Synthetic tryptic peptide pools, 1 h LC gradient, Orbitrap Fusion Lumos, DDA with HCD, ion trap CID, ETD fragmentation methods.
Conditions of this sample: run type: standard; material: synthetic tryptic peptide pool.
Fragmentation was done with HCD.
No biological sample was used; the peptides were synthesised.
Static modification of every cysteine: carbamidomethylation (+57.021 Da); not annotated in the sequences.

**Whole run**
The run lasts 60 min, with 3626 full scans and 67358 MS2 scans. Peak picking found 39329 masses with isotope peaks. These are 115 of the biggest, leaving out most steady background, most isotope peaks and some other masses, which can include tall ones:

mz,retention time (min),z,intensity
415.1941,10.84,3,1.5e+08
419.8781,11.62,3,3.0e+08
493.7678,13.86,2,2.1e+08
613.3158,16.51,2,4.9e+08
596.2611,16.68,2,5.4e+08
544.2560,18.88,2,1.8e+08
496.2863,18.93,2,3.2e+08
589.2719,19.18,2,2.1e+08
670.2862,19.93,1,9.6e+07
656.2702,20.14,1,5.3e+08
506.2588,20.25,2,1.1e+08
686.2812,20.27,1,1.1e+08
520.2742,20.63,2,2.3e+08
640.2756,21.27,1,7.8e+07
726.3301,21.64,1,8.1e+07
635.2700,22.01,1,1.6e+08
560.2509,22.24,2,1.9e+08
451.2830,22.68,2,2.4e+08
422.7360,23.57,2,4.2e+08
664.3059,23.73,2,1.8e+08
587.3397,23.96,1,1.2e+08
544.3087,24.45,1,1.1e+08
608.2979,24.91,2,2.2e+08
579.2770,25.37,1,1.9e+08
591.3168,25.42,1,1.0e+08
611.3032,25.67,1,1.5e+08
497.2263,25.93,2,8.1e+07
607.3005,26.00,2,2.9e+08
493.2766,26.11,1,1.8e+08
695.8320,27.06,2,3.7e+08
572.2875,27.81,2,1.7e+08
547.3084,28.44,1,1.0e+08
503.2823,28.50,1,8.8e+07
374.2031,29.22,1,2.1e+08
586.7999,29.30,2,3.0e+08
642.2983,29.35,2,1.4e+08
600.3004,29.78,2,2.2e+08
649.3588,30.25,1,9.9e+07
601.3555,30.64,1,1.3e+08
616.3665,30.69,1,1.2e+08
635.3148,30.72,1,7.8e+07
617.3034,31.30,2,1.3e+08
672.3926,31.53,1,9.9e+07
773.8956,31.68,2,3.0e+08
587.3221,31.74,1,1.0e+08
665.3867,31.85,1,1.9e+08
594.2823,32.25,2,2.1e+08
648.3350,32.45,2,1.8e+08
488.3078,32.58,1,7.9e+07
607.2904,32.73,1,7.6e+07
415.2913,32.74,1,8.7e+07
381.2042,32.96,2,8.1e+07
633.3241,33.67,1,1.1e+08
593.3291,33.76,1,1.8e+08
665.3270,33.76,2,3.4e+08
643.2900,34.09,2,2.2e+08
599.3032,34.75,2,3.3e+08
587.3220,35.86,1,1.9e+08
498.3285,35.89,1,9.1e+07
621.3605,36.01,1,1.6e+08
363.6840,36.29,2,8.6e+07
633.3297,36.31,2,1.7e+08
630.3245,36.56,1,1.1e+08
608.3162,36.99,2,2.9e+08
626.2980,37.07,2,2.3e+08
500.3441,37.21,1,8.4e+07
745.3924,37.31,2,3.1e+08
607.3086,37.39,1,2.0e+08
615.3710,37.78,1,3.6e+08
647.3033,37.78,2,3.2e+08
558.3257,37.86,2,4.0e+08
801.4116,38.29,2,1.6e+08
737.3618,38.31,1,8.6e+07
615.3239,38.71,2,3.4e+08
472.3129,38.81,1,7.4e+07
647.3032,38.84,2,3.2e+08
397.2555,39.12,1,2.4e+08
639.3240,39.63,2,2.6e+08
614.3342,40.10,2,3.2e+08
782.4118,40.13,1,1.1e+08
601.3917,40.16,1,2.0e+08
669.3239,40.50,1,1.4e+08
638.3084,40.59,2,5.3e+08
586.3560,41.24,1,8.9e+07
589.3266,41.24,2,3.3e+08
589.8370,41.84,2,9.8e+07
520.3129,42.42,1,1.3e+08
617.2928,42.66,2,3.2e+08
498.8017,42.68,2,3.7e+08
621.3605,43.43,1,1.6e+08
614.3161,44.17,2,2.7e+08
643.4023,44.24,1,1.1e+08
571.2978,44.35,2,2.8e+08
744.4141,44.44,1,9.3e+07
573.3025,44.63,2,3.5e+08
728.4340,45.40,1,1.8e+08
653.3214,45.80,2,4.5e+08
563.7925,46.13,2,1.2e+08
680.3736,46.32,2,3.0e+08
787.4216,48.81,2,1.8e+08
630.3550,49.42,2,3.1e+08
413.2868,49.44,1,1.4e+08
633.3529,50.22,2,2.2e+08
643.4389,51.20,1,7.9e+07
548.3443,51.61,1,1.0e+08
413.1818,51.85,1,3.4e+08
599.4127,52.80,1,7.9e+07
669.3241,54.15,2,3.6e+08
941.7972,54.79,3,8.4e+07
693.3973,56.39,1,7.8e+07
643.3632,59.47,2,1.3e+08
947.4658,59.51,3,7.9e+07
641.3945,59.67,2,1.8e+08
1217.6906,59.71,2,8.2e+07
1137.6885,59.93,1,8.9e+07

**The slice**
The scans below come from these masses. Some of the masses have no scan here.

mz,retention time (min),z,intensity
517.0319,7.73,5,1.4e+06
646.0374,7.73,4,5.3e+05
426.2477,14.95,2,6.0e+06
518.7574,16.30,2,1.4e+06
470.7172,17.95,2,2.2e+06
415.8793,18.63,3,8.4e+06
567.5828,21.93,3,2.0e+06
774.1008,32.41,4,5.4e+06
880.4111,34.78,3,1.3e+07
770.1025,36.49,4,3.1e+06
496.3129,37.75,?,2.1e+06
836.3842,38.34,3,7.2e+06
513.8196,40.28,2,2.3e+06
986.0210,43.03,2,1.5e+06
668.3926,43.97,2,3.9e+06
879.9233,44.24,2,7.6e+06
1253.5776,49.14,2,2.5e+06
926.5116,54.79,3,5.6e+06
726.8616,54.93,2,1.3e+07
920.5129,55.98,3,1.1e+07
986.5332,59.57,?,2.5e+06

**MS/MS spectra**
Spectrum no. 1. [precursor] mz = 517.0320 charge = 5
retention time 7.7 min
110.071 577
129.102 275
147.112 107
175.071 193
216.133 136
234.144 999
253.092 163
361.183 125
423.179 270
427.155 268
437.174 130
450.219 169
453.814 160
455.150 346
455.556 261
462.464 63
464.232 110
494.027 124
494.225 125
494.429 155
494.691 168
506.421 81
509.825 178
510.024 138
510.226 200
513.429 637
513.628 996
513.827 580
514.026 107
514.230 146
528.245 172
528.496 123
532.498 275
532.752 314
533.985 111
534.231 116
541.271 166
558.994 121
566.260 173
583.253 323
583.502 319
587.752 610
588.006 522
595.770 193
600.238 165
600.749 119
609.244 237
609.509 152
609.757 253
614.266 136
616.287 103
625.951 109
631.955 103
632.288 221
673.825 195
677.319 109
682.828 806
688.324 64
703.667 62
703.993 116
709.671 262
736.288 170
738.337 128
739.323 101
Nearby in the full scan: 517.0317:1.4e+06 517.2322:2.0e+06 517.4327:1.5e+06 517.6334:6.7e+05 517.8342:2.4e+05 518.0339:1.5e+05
Candidate: DSDHPPSHDTQPGEHQKTHTDSK (very high, 99%)
Peak annotations:
imm H: 110.071
y1-18: 129.102
y1: 147.112
a2: 175.071
y2-18: 216.133
y2: 234.144
DH internal: 253.092
y9^3+: 361.183
a4: 427.155
b8^2+: 437.174
y4: 450.219
b4: 455.150
y12^3+: 455.556
y8-17^2+: 464.232
y22^5+: 494.027
y22^5+ 13C: 494.225
y22^5+ 13C2: 494.429
b9^2+: 494.691
precursor-18^5+: 513.429
precursor-17^5+: 513.628
precursor-17^5+ 13C: 513.827
precursor-17^5+ 13C2: 514.026
precursor-17^5+ 13C3: 514.230
y9-17^2+: 532.752
PPSHD internal: 534.231
y9^2+: 541.271
b11-18^2+: 600.238
b11-18^2+ 13C: 600.749
b11^2+: 609.244
y12-18^2+: 673.825
y18^3+: 677.319
y12^2+: 682.828
y6: 688.324
y19^3+: 709.671
b7: 736.288
y13-17^2+: 738.337

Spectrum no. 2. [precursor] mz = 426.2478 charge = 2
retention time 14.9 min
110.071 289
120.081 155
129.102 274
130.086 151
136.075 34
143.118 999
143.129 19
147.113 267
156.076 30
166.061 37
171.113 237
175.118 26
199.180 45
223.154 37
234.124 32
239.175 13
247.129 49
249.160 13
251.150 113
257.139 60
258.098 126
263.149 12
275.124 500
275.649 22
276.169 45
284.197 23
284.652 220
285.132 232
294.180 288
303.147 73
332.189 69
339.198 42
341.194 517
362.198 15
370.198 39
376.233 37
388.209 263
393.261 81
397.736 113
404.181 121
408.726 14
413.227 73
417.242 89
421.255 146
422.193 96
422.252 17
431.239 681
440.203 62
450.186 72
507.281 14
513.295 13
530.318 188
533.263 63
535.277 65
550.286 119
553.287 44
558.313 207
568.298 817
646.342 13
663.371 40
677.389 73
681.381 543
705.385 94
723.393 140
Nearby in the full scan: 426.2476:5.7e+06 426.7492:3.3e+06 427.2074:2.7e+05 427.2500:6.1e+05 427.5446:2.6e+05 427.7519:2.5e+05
Candidate: GLIHHFK (very high, 99%)
Peak annotations:
imm H: 110.071
imm F: 120.081
y1-18: 129.102
y1-17: 130.086
a2: 143.118
y1: 147.113
b2: 171.113
IH-28 internal: 223.154
HH-28 internal: 247.129
IH internal: 251.150
HF-28 internal: 257.139
HH internal: 275.124
y2-18: 276.169
b3: 284.197
y4^2+: 284.652
HF internal: 285.132
y2: 294.180
y5^2+: 341.194
IHH internal: 388.209
a4: 393.261
y6^2+: 397.736
y3-18: 413.227
precursor-18^2+: 417.242
b4: 421.255
HHF internal: 422.193
b4 13C: 422.252
y3: 431.239
a5: 530.318
IHHF internal: 535.277
y4-18: 550.286
b5: 558.313
y4: 568.298
a6: 677.389
y5: 681.381
b6: 705.385

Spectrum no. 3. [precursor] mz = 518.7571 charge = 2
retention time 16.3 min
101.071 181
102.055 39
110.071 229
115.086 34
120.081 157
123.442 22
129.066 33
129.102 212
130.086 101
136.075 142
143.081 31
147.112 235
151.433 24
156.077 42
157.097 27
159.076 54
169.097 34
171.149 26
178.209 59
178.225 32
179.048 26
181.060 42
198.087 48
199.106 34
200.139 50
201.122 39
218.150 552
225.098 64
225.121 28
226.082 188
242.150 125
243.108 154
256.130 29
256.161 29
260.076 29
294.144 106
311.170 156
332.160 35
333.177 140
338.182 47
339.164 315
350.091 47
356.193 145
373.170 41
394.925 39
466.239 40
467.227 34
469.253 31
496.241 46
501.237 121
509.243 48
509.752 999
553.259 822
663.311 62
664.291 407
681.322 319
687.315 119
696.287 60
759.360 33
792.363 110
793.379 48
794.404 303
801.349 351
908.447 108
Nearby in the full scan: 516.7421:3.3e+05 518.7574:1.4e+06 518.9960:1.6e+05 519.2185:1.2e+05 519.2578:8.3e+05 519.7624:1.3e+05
Candidate: QNLQGYDAK (very high, 99%)
Peak annotations:
a1: 101.071
y1-18: 129.102
y1-17: 130.086
imm Y: 136.075
y1: 147.112
y2-18: 200.139
y2-17: 201.122
y2: 218.150
b2-18: 225.098
b2-17: 226.082
LQ internal: 242.150
b2: 243.108
y6-18^2+: 332.160
y3: 333.177
b3-18: 338.182
b3-17: 339.164
b3: 356.193
b4-18: 466.239
b4-17: 467.227
y4: 496.241
precursor-18^2+: 509.752
y5: 553.259
y6-18: 663.311
y6-17: 664.291
y6: 681.322
b6-17: 687.315
y7: 794.404
b7-18: 801.349
y8: 908.447

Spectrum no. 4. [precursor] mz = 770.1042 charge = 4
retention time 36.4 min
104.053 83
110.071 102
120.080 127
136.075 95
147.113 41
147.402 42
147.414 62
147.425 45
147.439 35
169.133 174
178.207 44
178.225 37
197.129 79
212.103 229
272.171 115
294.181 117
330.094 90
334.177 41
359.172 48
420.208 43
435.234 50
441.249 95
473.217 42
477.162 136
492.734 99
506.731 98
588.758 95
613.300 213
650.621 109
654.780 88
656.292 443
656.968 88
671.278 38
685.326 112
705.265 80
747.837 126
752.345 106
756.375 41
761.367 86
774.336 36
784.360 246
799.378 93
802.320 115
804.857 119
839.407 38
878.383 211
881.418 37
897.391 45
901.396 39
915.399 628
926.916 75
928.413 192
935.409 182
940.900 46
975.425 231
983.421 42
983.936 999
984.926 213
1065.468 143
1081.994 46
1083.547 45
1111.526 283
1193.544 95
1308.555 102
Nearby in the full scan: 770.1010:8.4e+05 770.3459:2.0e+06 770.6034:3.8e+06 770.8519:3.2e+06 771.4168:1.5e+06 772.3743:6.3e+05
Candidate: LPHSEGYMPVPNFNSVDQHENSYYPR (very high, 99%)
Peak annotations:
imm M: 104.053
imm H: 110.071
imm F: 120.080
imm Y: 136.075
PV-28 internal: 169.133
PV internal: 197.129
PN internal: 212.103
y2: 272.171
PVP internal: 294.181
PNF internal: 359.172
b4: 435.234
PNFN internal: 473.217
b9^2+: 506.731
y9-17^2+: 588.758
y10^2+: 654.780
y16^3+: 656.292
PHSEGY internal: 671.278
y5: 685.326
y12^2+: 747.837
a7: 756.375
b7: 784.360
y6: 799.378
y13^2+: 804.857
y14^2+: 878.383
b8-18: 897.391
b8: 915.399
y7: 928.413
y15^2+: 935.409
y16-17^2+: 975.425
y16^2+: 983.936
y8: 1065.468
y18^2+: 1081.994
b10: 1111.526
y10: 1308.555

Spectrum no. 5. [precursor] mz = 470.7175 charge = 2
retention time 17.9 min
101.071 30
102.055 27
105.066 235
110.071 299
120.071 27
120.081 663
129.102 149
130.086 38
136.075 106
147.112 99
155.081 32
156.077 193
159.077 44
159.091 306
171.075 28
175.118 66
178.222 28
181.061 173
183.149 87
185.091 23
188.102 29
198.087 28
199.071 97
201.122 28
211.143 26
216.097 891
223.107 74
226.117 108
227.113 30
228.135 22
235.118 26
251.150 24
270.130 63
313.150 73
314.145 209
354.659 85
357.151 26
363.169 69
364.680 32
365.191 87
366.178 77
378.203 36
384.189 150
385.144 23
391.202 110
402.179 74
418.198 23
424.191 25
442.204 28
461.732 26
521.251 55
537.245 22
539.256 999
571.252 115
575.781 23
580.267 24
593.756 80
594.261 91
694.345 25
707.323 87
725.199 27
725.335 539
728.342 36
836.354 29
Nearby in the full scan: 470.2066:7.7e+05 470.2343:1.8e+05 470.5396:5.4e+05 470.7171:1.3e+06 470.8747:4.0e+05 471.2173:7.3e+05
Candidate: SQWPQSAH (very high, 99%)
Peak annotations:
imm Q: 101.071
imm H: 110.071
y1: 156.077
SA internal: 159.077
imm W: 159.091
a2: 188.102
b2-18: 198.087
b2-17: 199.071
b2: 216.097
PQ internal: 226.117
y2: 227.113
y5^2+: 270.130
PQS internal: 313.150
y3: 314.145
y6-17^2+: 354.659
y6^2+: 363.169
PQSA internal: 384.189
b3: 402.179
y7-18^2+: 418.198
y4-18: 424.191
y4: 442.204
y5-18: 521.251
y5: 539.256
y6-18: 707.323
y6: 725.335

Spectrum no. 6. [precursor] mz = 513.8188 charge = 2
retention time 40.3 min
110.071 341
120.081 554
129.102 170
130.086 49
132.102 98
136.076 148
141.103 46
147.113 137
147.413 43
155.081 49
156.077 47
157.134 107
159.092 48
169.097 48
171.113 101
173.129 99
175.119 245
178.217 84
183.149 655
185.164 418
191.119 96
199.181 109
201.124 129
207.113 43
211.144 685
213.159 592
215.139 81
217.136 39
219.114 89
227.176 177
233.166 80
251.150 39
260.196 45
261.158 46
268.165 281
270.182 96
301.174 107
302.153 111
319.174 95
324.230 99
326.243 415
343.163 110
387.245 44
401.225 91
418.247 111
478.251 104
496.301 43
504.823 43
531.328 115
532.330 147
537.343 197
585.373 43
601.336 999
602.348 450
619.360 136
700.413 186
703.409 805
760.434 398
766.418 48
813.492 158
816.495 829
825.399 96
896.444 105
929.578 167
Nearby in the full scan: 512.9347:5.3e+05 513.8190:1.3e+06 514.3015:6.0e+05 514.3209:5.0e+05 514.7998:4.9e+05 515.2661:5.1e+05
Candidate: PLITALVGSR (very high, 99%)
Peak annotations:
y1: 175.119
a2: 183.149
b2: 211.144
LVG internal: 270.182
y3-17: 302.153
y3: 319.174
b3: 324.230
y4-17: 401.225
y4: 418.247
b5: 496.301
precursor-18^2+: 504.823
y5: 531.328
y6: 602.348
y7: 703.409
y8: 816.495
y9: 929.578

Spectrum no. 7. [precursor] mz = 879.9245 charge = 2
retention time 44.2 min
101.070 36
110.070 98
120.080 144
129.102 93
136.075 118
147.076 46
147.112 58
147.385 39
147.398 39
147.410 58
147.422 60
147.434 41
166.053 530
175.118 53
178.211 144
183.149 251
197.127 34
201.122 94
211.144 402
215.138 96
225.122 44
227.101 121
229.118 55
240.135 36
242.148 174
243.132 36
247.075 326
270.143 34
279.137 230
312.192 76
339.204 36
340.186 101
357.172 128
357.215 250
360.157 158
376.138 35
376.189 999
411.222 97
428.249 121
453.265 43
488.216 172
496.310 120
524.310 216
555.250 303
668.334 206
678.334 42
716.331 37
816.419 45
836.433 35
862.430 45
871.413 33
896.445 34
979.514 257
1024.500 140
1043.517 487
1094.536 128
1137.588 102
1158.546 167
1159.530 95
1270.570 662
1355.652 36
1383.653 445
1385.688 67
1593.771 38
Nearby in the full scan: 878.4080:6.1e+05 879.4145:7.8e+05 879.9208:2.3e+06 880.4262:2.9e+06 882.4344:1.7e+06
Candidate: MDIQLDPARDDLPLM[Oxidation] (very high, 99%)
Peak annotations:
imm Q: 101.070
y1: 166.053
LP-28 internal: 183.149
DI-28 internal: 201.122
LP internal: 211.144
y2-64: 215.138
DI internal: 229.118
IQ internal: 242.148
b2: 247.075
y2: 279.137
y3-64: 312.192
DIQ internal: 357.172
b3: 360.157
y3: 376.189
b4: 488.216
PARDD internal: 555.250
PARDDL internal: 668.334
b6: 716.331
precursor-17^2+: 871.413
y9-64: 979.514
y9: 1043.517
y10-64: 1094.536
y10: 1158.546
y10 13C: 1159.530
b11: 1270.570
a12: 1355.652
b12: 1383.653

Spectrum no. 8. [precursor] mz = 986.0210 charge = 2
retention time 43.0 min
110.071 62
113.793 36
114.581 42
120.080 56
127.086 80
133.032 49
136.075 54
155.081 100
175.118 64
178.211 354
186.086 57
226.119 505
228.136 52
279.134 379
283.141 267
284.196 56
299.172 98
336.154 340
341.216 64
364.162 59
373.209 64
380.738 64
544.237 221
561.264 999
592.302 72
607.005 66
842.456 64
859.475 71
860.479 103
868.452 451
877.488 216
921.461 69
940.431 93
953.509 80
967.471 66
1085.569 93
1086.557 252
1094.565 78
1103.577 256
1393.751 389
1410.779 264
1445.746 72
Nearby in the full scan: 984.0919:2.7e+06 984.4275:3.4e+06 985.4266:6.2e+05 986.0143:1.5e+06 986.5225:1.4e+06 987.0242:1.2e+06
Candidate: QGLQVLTHPEPPLPQGPY (high, 90%)
Peak annotations:
imm H: 110.071
GP-28 internal: 127.086
imm Y: 136.075
GP internal: 155.081
b2: 186.086
PQ internal: 226.119
QV internal: 228.136
y2: 279.134
PQG internal: 283.141
b3: 299.172
y3: 336.154
LQV internal: 341.216
HPE internal: 364.162
y5-17: 544.237
y5: 561.264
b11-17^2+: 592.302
b8-18: 859.475
b8-17: 860.479
y8: 868.452
b8: 877.488
b10-18: 1085.569
b10-17: 1086.557
y10: 1094.565
b10: 1103.577
b13-17: 1393.751
b13: 1410.779
y13: 1445.746

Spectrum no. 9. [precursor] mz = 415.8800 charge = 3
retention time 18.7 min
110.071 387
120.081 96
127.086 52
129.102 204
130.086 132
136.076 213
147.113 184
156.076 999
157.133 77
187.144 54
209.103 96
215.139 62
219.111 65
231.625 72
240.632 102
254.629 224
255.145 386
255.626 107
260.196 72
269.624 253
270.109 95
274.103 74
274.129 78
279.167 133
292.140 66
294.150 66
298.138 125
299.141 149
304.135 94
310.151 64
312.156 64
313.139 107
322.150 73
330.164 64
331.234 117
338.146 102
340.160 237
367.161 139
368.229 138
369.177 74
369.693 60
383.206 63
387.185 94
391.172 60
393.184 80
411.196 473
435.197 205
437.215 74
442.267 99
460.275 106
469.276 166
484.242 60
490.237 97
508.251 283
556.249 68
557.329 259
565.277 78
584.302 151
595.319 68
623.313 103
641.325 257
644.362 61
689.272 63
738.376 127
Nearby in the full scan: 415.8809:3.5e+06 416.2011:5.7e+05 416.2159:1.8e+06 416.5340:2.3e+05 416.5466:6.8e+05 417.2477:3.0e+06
Candidate: TTHAPPGDTLVH (very high, 99%)
Peak annotations:
imm H: 110.071
y1: 156.076
TL-28 internal: 187.144
HA internal: 209.103
TL internal: 215.139
b5^2+: 254.629
y2: 255.145
PGD internal: 270.109
GDT internal: 274.103
THA-18 internal: 292.140
b6-18^2+: 294.150
THA internal: 310.151
DTL-18 internal: 312.156
b3-18: 322.150
DTL internal: 330.164
b3: 340.160
PPGD internal: 367.161
y3: 368.229
y7^2+: 369.693
a4: 383.206
GDTL internal: 387.185
b4-18: 393.184
b4: 411.196
y4: 469.276
PGDTL internal: 484.242
b5-18: 490.237
b5: 508.251
y5: 584.302
y6-18: 623.313
y6: 641.325
y7: 738.376

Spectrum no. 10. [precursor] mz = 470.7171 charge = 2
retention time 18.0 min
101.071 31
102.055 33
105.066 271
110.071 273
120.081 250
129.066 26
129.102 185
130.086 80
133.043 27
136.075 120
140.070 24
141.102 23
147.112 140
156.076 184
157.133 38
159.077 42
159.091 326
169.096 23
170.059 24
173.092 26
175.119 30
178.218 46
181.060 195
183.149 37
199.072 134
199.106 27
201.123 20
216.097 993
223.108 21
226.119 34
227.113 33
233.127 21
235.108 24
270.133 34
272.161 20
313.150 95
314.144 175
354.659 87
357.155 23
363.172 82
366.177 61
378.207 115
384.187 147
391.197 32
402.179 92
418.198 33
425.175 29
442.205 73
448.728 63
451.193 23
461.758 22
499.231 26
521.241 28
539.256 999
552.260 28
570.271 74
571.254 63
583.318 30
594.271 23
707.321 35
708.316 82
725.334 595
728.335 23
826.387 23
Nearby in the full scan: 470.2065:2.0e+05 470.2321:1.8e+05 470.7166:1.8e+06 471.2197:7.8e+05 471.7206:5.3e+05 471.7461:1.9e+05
The same precursor as scan 5 and at about the same time. The peaks in common include that scan's y1, y2, y3, y4, y5, y5^2+, y6 and y6^2+.
Candidate: SQWPQSAH (very high, 99%)
Peak annotations:
imm Q: 101.071
imm H: 110.071
y1: 156.076
SA internal: 159.077
imm W: 159.091
b2-17: 199.072
b2: 216.097
PQ internal: 226.119
y2: 227.113
y5^2+: 270.133
PQS internal: 313.150
y3: 314.144
y6-17^2+: 354.659
y6^2+: 363.172
PQSA internal: 384.187
b3: 402.179
y7-18^2+: 418.198
y4-17: 425.175
y4: 442.205
b4: 499.231
y5-18: 521.241
y5: 539.256
y6-18: 707.321
y6-17: 708.316
y6: 725.334

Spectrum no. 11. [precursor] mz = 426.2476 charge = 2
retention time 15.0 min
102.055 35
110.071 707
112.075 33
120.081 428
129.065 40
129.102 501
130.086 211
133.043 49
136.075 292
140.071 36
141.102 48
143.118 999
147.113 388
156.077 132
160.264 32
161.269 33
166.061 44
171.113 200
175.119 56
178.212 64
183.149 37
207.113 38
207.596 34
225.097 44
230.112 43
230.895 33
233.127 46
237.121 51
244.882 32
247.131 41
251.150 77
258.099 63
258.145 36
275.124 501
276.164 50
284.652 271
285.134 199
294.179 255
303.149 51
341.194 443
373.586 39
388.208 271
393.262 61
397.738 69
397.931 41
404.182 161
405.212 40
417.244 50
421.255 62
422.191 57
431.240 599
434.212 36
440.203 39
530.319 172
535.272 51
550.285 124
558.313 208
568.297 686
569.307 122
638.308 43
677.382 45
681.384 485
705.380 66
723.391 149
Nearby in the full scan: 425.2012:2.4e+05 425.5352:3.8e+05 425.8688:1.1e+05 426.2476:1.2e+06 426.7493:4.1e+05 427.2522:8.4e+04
The same precursor as scan 2 and at about the same time. The peaks in common include scan 2's y1, y2, y3, y4, y4^2+, y5, y5^2+ and y6^2+.
Candidate: GLIHHFK (very high, 99%)
Peak annotations:
imm H: 110.071
imm F: 120.081
y1-18: 129.102
y1-17: 130.086
a2: 143.118
y1: 147.113
b2: 171.113
HH-28 internal: 247.131
IH internal: 251.150
HH internal: 275.124
y4^2+: 284.652
HF internal: 285.134
y2: 294.179
y5^2+: 341.194
IHH internal: 388.208
a4: 393.262
y6^2+: 397.738
precursor-18^2+: 417.244
b4: 421.255
HHF internal: 422.191
y3: 431.240
a5: 530.319
IHHF internal: 535.272
y4-18: 550.285
b5: 558.313
y4: 568.297
y4 13C: 569.307
a6: 677.382
y5: 681.384
b6: 705.380

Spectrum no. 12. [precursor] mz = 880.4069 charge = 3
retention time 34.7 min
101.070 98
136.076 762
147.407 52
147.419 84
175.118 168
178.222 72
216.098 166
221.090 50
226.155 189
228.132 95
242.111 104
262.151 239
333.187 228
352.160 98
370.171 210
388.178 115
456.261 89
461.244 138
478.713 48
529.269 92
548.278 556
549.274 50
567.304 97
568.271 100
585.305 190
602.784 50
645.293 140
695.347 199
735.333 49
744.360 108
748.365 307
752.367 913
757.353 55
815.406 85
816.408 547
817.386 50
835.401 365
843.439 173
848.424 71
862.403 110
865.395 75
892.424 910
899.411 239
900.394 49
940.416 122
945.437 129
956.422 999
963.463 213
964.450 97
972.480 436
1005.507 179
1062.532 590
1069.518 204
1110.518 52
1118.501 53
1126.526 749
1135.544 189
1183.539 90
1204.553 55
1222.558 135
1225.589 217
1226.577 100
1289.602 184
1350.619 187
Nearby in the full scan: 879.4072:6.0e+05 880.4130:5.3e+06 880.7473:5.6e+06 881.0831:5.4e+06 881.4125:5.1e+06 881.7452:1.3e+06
Candidate: GTTGAPKMVEYSQYGLGM[Oxidation]GFSQASR (high, 90%)
Peak annotations:
imm Q: 101.070
imm Y: 136.076
y1: 175.118
SQ internal: 216.098
YG internal: 221.090
PK internal: 226.155
GLG internal: 228.132
b3-18: 242.111
y2: 262.151
y3: 333.187
b5-18: 370.171
b5: 388.178
PKMV internal: 456.261
y4: 461.244
y9^2+: 478.713
y5: 548.278
y5 13C: 549.274
b11^2+: 568.271
PKMVE internal: 585.305
b12-18^2+: 602.784
y12^2+: 645.293
y6: 695.347
y7-17: 735.333
b8: 744.360
PKMVEY internal: 748.365
y7: 752.367
b14^2+: 757.353
y8-64: 835.401
b9: 843.439
b17-17^2+: 862.403
y9-64: 892.424
y8: 899.411
y9: 956.422
b19-17^2+: 964.450
b10: 972.480
y10-64: 1005.507
y11-64: 1062.532
y10: 1069.518
b11-17: 1118.501
y11: 1126.526
b11: 1135.544
b12-18: 1204.553
b12: 1222.558
y12-64: 1225.589
y12-64 13C: 1226.577
y12: 1289.602
b13: 1350.619

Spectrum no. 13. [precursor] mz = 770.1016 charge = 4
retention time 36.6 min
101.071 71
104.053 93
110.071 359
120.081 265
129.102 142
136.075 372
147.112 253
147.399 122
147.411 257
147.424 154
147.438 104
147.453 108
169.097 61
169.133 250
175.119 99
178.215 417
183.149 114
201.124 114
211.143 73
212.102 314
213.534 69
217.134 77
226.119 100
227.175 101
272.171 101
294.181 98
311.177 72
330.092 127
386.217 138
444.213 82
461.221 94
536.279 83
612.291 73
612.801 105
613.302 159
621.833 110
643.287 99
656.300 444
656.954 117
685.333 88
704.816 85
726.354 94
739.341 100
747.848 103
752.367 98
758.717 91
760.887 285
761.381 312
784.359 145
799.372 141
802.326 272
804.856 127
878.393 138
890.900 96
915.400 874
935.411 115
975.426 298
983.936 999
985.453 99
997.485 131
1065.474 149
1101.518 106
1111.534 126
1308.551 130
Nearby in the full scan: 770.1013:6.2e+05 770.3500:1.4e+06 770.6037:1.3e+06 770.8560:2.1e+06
Same precursor as scan 4 and at about the same time. Recurring here: that scan's y8, y10, y12^2+, y13^2+, y14^2+, y15^2+, y16^2+ and y16^3+.
Candidate: LPHSEGYMPVPNFNSVDQHENSYYPR (very high, 99%)
Peak annotations:
imm Q: 101.071
imm M: 104.053
imm H: 110.071
imm F: 120.081
imm Y: 136.075
y1: 175.119
a2: 183.149
b2: 211.143
PN internal: 212.102
y2: 272.171
PVP internal: 294.181
y16^3+: 656.300
y5: 685.333
b13-18^2+: 726.354
y12^2+: 747.848
b7: 784.359
y6: 799.372
y13^2+: 804.856
y14^2+: 878.393
b8: 915.400
y15^2+: 935.411
y16-17^2+: 975.426
y16^2+: 983.936
y8: 1065.474
b10: 1111.534
y10: 1308.551

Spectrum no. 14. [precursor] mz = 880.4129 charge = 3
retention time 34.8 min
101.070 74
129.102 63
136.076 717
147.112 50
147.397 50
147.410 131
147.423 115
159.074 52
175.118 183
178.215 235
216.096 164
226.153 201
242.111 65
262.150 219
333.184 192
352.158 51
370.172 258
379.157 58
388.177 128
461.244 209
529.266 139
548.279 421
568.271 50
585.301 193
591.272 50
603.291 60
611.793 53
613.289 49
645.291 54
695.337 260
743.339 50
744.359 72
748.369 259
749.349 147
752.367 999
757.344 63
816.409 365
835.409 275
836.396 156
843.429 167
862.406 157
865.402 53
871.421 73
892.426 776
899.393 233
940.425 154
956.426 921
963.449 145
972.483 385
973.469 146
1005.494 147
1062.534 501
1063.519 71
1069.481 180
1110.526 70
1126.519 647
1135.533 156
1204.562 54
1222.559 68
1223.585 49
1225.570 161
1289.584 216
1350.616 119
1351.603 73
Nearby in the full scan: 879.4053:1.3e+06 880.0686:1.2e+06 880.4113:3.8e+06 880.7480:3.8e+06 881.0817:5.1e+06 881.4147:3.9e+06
The same precursor as scan 12 and at about the same time. Shared peaks include that scan's y5, y6, y7, y8, y9, y11, y12 and y12^2+.
Candidate: GTTGAPKMVEYSQYGLGM[Oxidation]GFSQASR (very high, 99%)
Peak annotations:
imm Q: 101.070
imm Y: 136.076
b2: 159.074
y1: 175.118
SQ internal: 216.096
PK internal: 226.153
b3-18: 242.111
y2: 262.150
y3: 333.184
b5-18: 370.172
YSQ internal: 379.157
b5: 388.177
y4: 461.244
y5: 548.279
b11^2+: 568.271
PKMVE internal: 585.301
b12^2+: 611.793
y12-64^2+: 613.289
y12^2+: 645.291
y6: 695.337
b8: 744.359
PKMVEY internal: 748.369
y7: 752.367
b14^2+: 757.344
b9: 843.429
b17-17^2+: 862.406
y9-64: 892.426
y8: 899.393
y9: 956.426
b10: 972.483
y10-64: 1005.494
y11-64: 1062.534
y10: 1069.481
y11: 1126.519
b11: 1135.533
b12-18: 1204.562
b12: 1222.559
y12-64: 1225.570
y12: 1289.584
b13: 1350.616
b13 13C: 1351.603

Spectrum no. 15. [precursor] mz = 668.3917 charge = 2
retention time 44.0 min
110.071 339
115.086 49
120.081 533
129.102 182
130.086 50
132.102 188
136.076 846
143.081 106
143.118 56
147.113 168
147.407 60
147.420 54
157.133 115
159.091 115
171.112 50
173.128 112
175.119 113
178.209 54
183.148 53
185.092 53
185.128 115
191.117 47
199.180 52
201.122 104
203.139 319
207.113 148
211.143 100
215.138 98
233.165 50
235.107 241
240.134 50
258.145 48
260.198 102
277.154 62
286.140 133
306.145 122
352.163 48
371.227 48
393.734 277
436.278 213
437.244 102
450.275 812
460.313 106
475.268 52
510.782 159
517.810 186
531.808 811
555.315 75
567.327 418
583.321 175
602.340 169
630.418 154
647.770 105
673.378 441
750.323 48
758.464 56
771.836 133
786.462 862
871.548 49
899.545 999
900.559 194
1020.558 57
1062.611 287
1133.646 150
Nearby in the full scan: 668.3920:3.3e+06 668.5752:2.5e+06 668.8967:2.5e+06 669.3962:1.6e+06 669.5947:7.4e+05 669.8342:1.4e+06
Candidate: TLHHLALIYAAL (very high, 99%)
Peak annotations:
imm H: 110.071
AA-28 internal: 115.086
y1: 132.102
imm Y: 136.076
AA internal: 143.081
y2-18: 185.128
y2: 203.139
YA-28 internal: 207.113
b2: 215.138
YA internal: 235.107
IY internal: 277.154
YAA internal: 306.145
b7^2+: 393.734
y4: 437.244
b8^2+: 450.275
b9^2+: 531.808
b10^2+: 567.327
b5: 602.340
b6: 673.378
a7: 758.464
b7: 786.462
a8: 871.548
b8: 899.545
b8 13C: 900.559
b9: 1062.611
b10: 1133.646

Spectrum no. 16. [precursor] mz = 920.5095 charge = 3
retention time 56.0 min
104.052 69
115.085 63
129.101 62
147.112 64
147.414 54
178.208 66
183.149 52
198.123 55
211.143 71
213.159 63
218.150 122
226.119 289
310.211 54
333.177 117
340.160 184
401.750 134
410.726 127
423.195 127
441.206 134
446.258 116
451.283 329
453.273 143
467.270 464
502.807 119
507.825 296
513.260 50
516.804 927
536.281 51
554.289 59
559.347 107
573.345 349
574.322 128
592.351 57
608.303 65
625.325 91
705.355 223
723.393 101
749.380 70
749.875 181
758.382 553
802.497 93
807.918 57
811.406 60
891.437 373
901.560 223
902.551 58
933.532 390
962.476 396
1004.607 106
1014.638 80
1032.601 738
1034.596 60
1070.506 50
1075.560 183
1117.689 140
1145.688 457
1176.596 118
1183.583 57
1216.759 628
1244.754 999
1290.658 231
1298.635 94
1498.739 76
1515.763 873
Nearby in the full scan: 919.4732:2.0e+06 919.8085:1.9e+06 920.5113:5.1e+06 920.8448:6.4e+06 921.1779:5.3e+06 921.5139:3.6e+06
Candidate: MPGARPLPLVLVPQNTLAWMQLDAK (very high, 99%)
Peak annotations:
imm M: 104.052
y1-18: 129.101
y1: 147.112
PL-28 internal: 183.149
PQ-28 internal: 198.123
PL internal: 211.143
LV internal: 213.159
y2: 218.150
PQ internal: 226.119
PLV internal: 310.211
y3: 333.177
PQN internal: 340.160
b8^2+: 410.726
PQNT internal: 441.206
y4: 446.258
b9^2+: 467.270
b5: 513.260
b10^2+: 516.804
PQNTL internal: 554.289
b11^2+: 573.345
y5: 574.322
PGARPL internal: 592.351
PQNTLA internal: 625.325
y6: 705.355
b7: 723.393
y13-18^2+: 749.380
y13-17^2+: 749.875
y13^2+: 758.382
y14^2+: 807.918
y7: 891.437
b9: 933.532
y8: 962.476
a10: 1004.607
b10: 1032.601
y9: 1075.560
a11: 1117.689
b11: 1145.688
y10: 1176.596
a12: 1216.759
b12: 1244.754
y11: 1290.658
y13-17: 1498.739
y13: 1515.763

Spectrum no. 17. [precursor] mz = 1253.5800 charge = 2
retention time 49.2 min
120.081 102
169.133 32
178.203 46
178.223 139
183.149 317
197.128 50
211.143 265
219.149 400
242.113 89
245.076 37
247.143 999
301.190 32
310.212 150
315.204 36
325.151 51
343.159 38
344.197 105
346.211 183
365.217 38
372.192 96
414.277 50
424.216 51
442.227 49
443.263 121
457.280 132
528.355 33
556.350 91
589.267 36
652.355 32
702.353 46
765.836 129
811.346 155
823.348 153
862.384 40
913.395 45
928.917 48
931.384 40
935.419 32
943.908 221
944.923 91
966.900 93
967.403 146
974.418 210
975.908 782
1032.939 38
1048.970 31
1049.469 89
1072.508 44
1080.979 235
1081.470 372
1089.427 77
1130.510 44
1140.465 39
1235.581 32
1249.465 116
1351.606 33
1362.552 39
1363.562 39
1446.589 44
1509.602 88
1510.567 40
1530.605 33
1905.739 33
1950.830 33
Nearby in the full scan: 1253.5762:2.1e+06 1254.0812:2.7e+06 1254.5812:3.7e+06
Candidate: VFVPLPGSTVM[Oxidation]LCDYKFDDESA (high, 90%)
Peak annotations:
imm F: 120.081
VP-28 internal: 169.133
PL-28 internal: 183.149
VP internal: 197.128
PL internal: 211.143
a2: 219.149
PGS internal: 242.113
DE internal: 245.076
b2: 247.143
VPL internal: 310.212
PGST internal: 343.159
FVP internal: 344.197
b3: 346.211
PLPG internal: 365.217
PGSTV internal: 442.227
b4: 443.263
FVPL internal: 457.280
a5: 528.355
b5: 556.350
PGSTVM[Oxidation] internal: 589.267
y7: 811.346
y17-64^2+: 943.908
y17-18^2+: 966.900
y17-17^2+: 967.403
y8: 974.418
y17^2+: 975.908
y19-64^2+: 1048.970
y19^2+: 1080.979
y19^2+ 13C: 1081.470
y9: 1089.427
y20^2+: 1130.510
y10: 1249.465
y11: 1362.552
y11 13C: 1363.562
y12: 1509.602
y17: 1950.830

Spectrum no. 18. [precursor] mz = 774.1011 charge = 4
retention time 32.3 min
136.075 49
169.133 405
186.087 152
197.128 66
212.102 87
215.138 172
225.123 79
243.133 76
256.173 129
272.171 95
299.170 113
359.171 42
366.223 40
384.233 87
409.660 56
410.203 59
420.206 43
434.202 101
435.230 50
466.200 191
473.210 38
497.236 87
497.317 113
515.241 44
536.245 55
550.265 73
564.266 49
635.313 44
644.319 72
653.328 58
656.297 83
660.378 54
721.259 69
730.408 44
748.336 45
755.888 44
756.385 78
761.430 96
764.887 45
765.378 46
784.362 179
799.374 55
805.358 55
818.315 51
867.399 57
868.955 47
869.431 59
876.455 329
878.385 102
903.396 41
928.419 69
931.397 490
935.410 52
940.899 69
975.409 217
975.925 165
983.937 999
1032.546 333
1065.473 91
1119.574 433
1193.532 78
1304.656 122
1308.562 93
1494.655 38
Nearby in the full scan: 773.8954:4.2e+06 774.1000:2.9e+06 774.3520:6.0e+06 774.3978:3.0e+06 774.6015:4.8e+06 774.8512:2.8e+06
Compared with scan 4, the neutral mass is about 15.99 Da heavier. Recurring here: that scan's y6, y7, y8, y10, y14^2+, y15^2+, y16^2+ and y16^3+. Shifted by that mass: scan 4's b8 to 931.397.
Candidate: LPHSEGYM[Oxidation]PVPNFNSVDQHENSYYPR (very high, 99%)
Peak annotations:
imm Y: 136.075
y2: 272.171
PNF internal: 359.171
b4: 435.230
b8^2+: 466.200
PNFN internal: 473.210
y16^3+: 656.297
b7: 784.362
y6: 799.374
b8-64: 867.399
y14^2+: 878.385
a8: 903.396
y7: 928.419
b8: 931.397
y15^2+: 935.410
y16-17^2+: 975.409
y16-17^2+ 13C: 975.925
y16^2+: 983.937
y8: 1065.473
y9: 1193.532
y10: 1308.562
y12: 1494.655

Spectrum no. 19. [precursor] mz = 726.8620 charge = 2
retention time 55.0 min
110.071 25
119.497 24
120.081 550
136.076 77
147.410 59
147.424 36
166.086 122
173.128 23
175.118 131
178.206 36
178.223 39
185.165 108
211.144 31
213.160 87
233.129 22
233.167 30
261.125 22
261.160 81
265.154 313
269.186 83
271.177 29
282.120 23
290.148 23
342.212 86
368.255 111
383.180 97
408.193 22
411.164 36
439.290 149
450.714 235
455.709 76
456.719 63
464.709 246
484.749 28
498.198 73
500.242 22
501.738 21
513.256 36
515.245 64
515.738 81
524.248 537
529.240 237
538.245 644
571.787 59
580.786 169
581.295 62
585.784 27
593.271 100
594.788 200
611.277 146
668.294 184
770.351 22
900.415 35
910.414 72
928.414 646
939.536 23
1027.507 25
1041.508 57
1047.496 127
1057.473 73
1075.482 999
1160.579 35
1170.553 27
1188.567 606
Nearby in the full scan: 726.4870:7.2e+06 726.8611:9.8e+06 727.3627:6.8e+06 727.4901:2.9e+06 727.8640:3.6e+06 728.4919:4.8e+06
Candidate: GSHESLGPYFLVF (very high, 99%)
Peak annotations:
imm H: 110.071
imm F: 120.081
imm Y: 136.076
y1: 166.086
LV-28 internal: 185.165
LV internal: 213.160
PY-28 internal: 233.129
FL-28 internal: 233.167
PY internal: 261.125
FL internal: 261.160
y2: 265.154
b3: 282.120
b8^2+: 383.180
PYF internal: 408.193
b4: 411.164
b9-18^2+: 455.709
b9^2+: 464.709
b5: 498.198
b10-18^2+: 529.240
b10^2+: 538.245
b11-18^2+: 585.784
b6-18: 593.271
b11^2+: 594.788
b6: 611.277
b7: 668.294
a9: 900.415
b9: 928.414
a10: 1047.496
b10-18: 1057.473
b10: 1075.482
a11: 1160.579
b11-18: 1170.553
b11: 1188.567

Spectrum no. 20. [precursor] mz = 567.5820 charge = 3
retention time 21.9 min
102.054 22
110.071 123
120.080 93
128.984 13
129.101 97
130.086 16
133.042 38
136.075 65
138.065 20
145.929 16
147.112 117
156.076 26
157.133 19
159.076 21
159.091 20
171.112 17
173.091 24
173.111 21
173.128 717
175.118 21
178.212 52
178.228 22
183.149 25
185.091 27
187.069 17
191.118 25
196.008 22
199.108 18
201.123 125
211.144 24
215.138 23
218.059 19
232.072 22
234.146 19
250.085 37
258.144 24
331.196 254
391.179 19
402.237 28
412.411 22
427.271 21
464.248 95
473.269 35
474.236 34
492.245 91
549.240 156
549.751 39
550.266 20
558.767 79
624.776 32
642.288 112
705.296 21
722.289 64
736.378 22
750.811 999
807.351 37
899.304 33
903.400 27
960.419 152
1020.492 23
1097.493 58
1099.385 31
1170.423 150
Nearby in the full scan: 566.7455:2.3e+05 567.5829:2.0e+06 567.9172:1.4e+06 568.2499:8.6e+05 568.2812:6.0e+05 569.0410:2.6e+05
Candidate: SLGCWHGGEDEAAPSK (very high, 99%)
Peak annotations:
imm E: 102.054
imm H: 110.071
y1-18: 129.101
y1-17: 130.086
imm C(cam): 133.042
y1: 147.112
GE-28 internal: 159.076
imm W: 159.091
LG internal: 171.112
a2: 173.128
PS internal: 185.091
GE internal: 187.069
b2: 201.123
GC internal: 218.059
y2: 234.146
b3: 258.144
y3: 331.196
y4: 402.237
y5: 473.269
y11^2+: 549.240
y11^2+ 13C: 549.751
y12^2+: 642.288
y13^2+: 722.289
y14^2+: 750.811
y15^2+: 807.351
y9: 903.400
y10: 960.419
y11: 1097.493

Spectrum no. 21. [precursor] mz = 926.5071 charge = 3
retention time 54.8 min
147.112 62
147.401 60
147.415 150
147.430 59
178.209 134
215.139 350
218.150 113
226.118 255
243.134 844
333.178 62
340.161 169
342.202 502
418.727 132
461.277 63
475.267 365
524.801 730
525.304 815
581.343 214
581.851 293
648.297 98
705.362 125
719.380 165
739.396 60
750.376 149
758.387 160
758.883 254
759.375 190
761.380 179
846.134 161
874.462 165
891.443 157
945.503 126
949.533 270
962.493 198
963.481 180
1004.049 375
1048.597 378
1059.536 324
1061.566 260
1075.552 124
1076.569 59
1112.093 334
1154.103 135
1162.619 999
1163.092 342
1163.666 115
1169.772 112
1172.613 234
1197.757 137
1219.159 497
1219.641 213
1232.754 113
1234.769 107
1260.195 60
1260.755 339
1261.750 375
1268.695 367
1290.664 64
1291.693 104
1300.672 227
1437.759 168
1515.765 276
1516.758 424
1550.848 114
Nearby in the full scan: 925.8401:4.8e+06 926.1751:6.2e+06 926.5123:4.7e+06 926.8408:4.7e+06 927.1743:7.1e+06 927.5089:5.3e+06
Candidate: M[Oxidation]PGARPLPLVLVPQNTLAWMQLDAK isolated at M+2 (high, 95%)
Peak annotations:
y1: 147.112
y2: 218.150
PGA internal: 226.118
y3: 333.178
PQN internal: 340.161
b8^2+: 418.727
b9^2+: 475.267
b10^2+: 524.801
b10^2+ 13C: 525.304
b11^2+: 581.343
b11^2+ 13C: 581.851
y6: 705.362
b7: 739.396
y13^2+: 758.387
y13^2+ 13C: 758.883
y13^2+ 13C2: 759.375
y7: 891.443
b9: 949.533
y8: 962.493
y8 13C: 963.481
b10: 1048.597
y9: 1075.552
y9 13C: 1076.569
a12: 1232.754
b12: 1260.755
b12 13C: 1261.750
y11: 1290.664
y13: 1515.765
y13 13C: 1516.758

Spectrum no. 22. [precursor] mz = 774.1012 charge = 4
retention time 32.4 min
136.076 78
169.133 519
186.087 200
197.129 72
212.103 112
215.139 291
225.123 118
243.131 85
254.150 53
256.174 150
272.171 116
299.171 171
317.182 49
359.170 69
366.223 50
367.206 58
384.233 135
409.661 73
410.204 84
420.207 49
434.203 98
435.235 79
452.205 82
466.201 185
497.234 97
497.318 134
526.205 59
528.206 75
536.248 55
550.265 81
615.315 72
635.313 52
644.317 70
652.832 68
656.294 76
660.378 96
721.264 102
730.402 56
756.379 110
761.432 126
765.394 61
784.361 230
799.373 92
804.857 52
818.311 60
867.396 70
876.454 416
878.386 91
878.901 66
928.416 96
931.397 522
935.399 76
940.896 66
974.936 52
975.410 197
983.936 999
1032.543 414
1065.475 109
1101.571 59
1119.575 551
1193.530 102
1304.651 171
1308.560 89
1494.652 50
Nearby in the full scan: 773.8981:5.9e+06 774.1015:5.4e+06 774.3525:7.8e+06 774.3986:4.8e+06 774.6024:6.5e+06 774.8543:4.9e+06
Same precursor as scan 18 and at about the same time. Shared peaks include that scan's y8, y9, y10, y12, y14^2+, y15^2+, y16^2+ and y16^3+.
Candidate: LPHSEGYM[Oxidation]PVPNFNSVDQHENSYYPR (very high, 99%)
Peak annotations:
imm Y: 136.076
y2: 272.171
PNF internal: 359.170
b4: 435.235
b8^2+: 466.201
NSYY internal: 528.206
y16^3+: 656.294
b7: 784.361
y6: 799.373
y13^2+: 804.857
b8-64: 867.396
y14^2+: 878.386
y14^2+ 13C: 878.901
y7: 928.416
b8: 931.397
y15^2+: 935.399
y16-18^2+: 974.936
y16^2+: 983.936
y8: 1065.475
y9: 1193.530
y10: 1308.560
y12: 1494.652

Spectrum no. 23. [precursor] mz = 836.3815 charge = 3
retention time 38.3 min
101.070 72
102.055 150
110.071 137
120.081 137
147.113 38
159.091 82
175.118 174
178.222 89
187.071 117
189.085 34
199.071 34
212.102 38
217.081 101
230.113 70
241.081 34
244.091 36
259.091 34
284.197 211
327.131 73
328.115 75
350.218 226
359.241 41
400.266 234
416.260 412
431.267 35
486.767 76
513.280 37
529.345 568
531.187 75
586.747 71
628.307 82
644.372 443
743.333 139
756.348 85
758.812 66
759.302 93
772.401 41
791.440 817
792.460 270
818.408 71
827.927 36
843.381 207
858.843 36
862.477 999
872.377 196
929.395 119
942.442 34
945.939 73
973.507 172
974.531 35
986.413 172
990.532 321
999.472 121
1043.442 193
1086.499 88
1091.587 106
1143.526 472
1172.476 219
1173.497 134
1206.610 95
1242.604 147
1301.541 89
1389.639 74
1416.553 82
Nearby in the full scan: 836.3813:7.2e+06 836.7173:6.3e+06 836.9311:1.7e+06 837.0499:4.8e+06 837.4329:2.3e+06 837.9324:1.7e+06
Candidate: VIHYDDEGGGEEDTQAFDIGALR (very high, 99%)
Peak annotations:
imm Q: 101.070
imm E: 102.055
imm H: 110.071
imm F: 120.081
y1: 175.118
EG internal: 187.071
DT-28 internal: 189.085
DT-18 internal: 199.071
TQ-18 internal: 212.102
DT internal: 217.081
TQ internal: 230.113
EE-18 internal: 241.081
EGG internal: 244.091
EE internal: 259.091
b3: 350.218
y3: 359.241
y4: 416.260
y9-18^2+: 486.767
b4: 513.280
y5: 529.345
HYDD internal: 531.187
b11^2+: 586.747
b5: 628.307
y6: 644.372
b6: 743.333
b14^2+: 759.302
y7: 791.440
b16^2+: 858.843
y8: 862.477
b7: 872.377
b8: 929.395
y9-17: 973.507
b9: 986.413
y9: 990.532
b10: 1043.442
y10: 1091.587
b11: 1172.476
b11 13C: 1173.497
y11: 1206.610
b12: 1301.541
b13: 1416.553

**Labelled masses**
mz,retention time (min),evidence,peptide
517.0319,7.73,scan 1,DSDHPPSHDTQPGEHQKTHTDSK
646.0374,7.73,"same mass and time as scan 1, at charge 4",DSDHPPSHDTQPGEHQKTHTDSK
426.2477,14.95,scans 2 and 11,GLIHHFK
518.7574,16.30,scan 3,QNLQGYDAK
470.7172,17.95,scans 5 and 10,SQWPQSAH
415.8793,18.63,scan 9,TTHAPPGDTLVH
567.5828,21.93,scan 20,SLGCWHGGEDEAAPSK
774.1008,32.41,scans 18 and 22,LPHSEGYM[Oxidation]PVPNFNSVDQHENSYYPR
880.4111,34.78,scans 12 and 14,GTTGAPKMVEYSQYGLGM[Oxidation]GFSQASR
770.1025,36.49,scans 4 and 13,LPHSEGYMPVPNFNSVDQHENSYYPR
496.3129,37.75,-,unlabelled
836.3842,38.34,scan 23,VIHYDDEGGGEEDTQAFDIGALR
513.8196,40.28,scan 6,PLITALVGSR
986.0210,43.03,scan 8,QGLQVLTHPEPPLPQGPY
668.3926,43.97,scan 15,TLHHLALIYAAL
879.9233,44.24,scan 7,MDIQLDPARDDLPLM[Oxidation]
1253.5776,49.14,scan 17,VFVPLPGSTVM[Oxidation]LCDYKFDDESA
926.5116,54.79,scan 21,M[Oxidation]PGARPLPLVLVPQNTLAWMQLDAK isolated at M+2
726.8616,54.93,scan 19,GSHESLGPYFLVF
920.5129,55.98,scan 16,MPGARPLPLVLVPQNTLAWMQLDAK
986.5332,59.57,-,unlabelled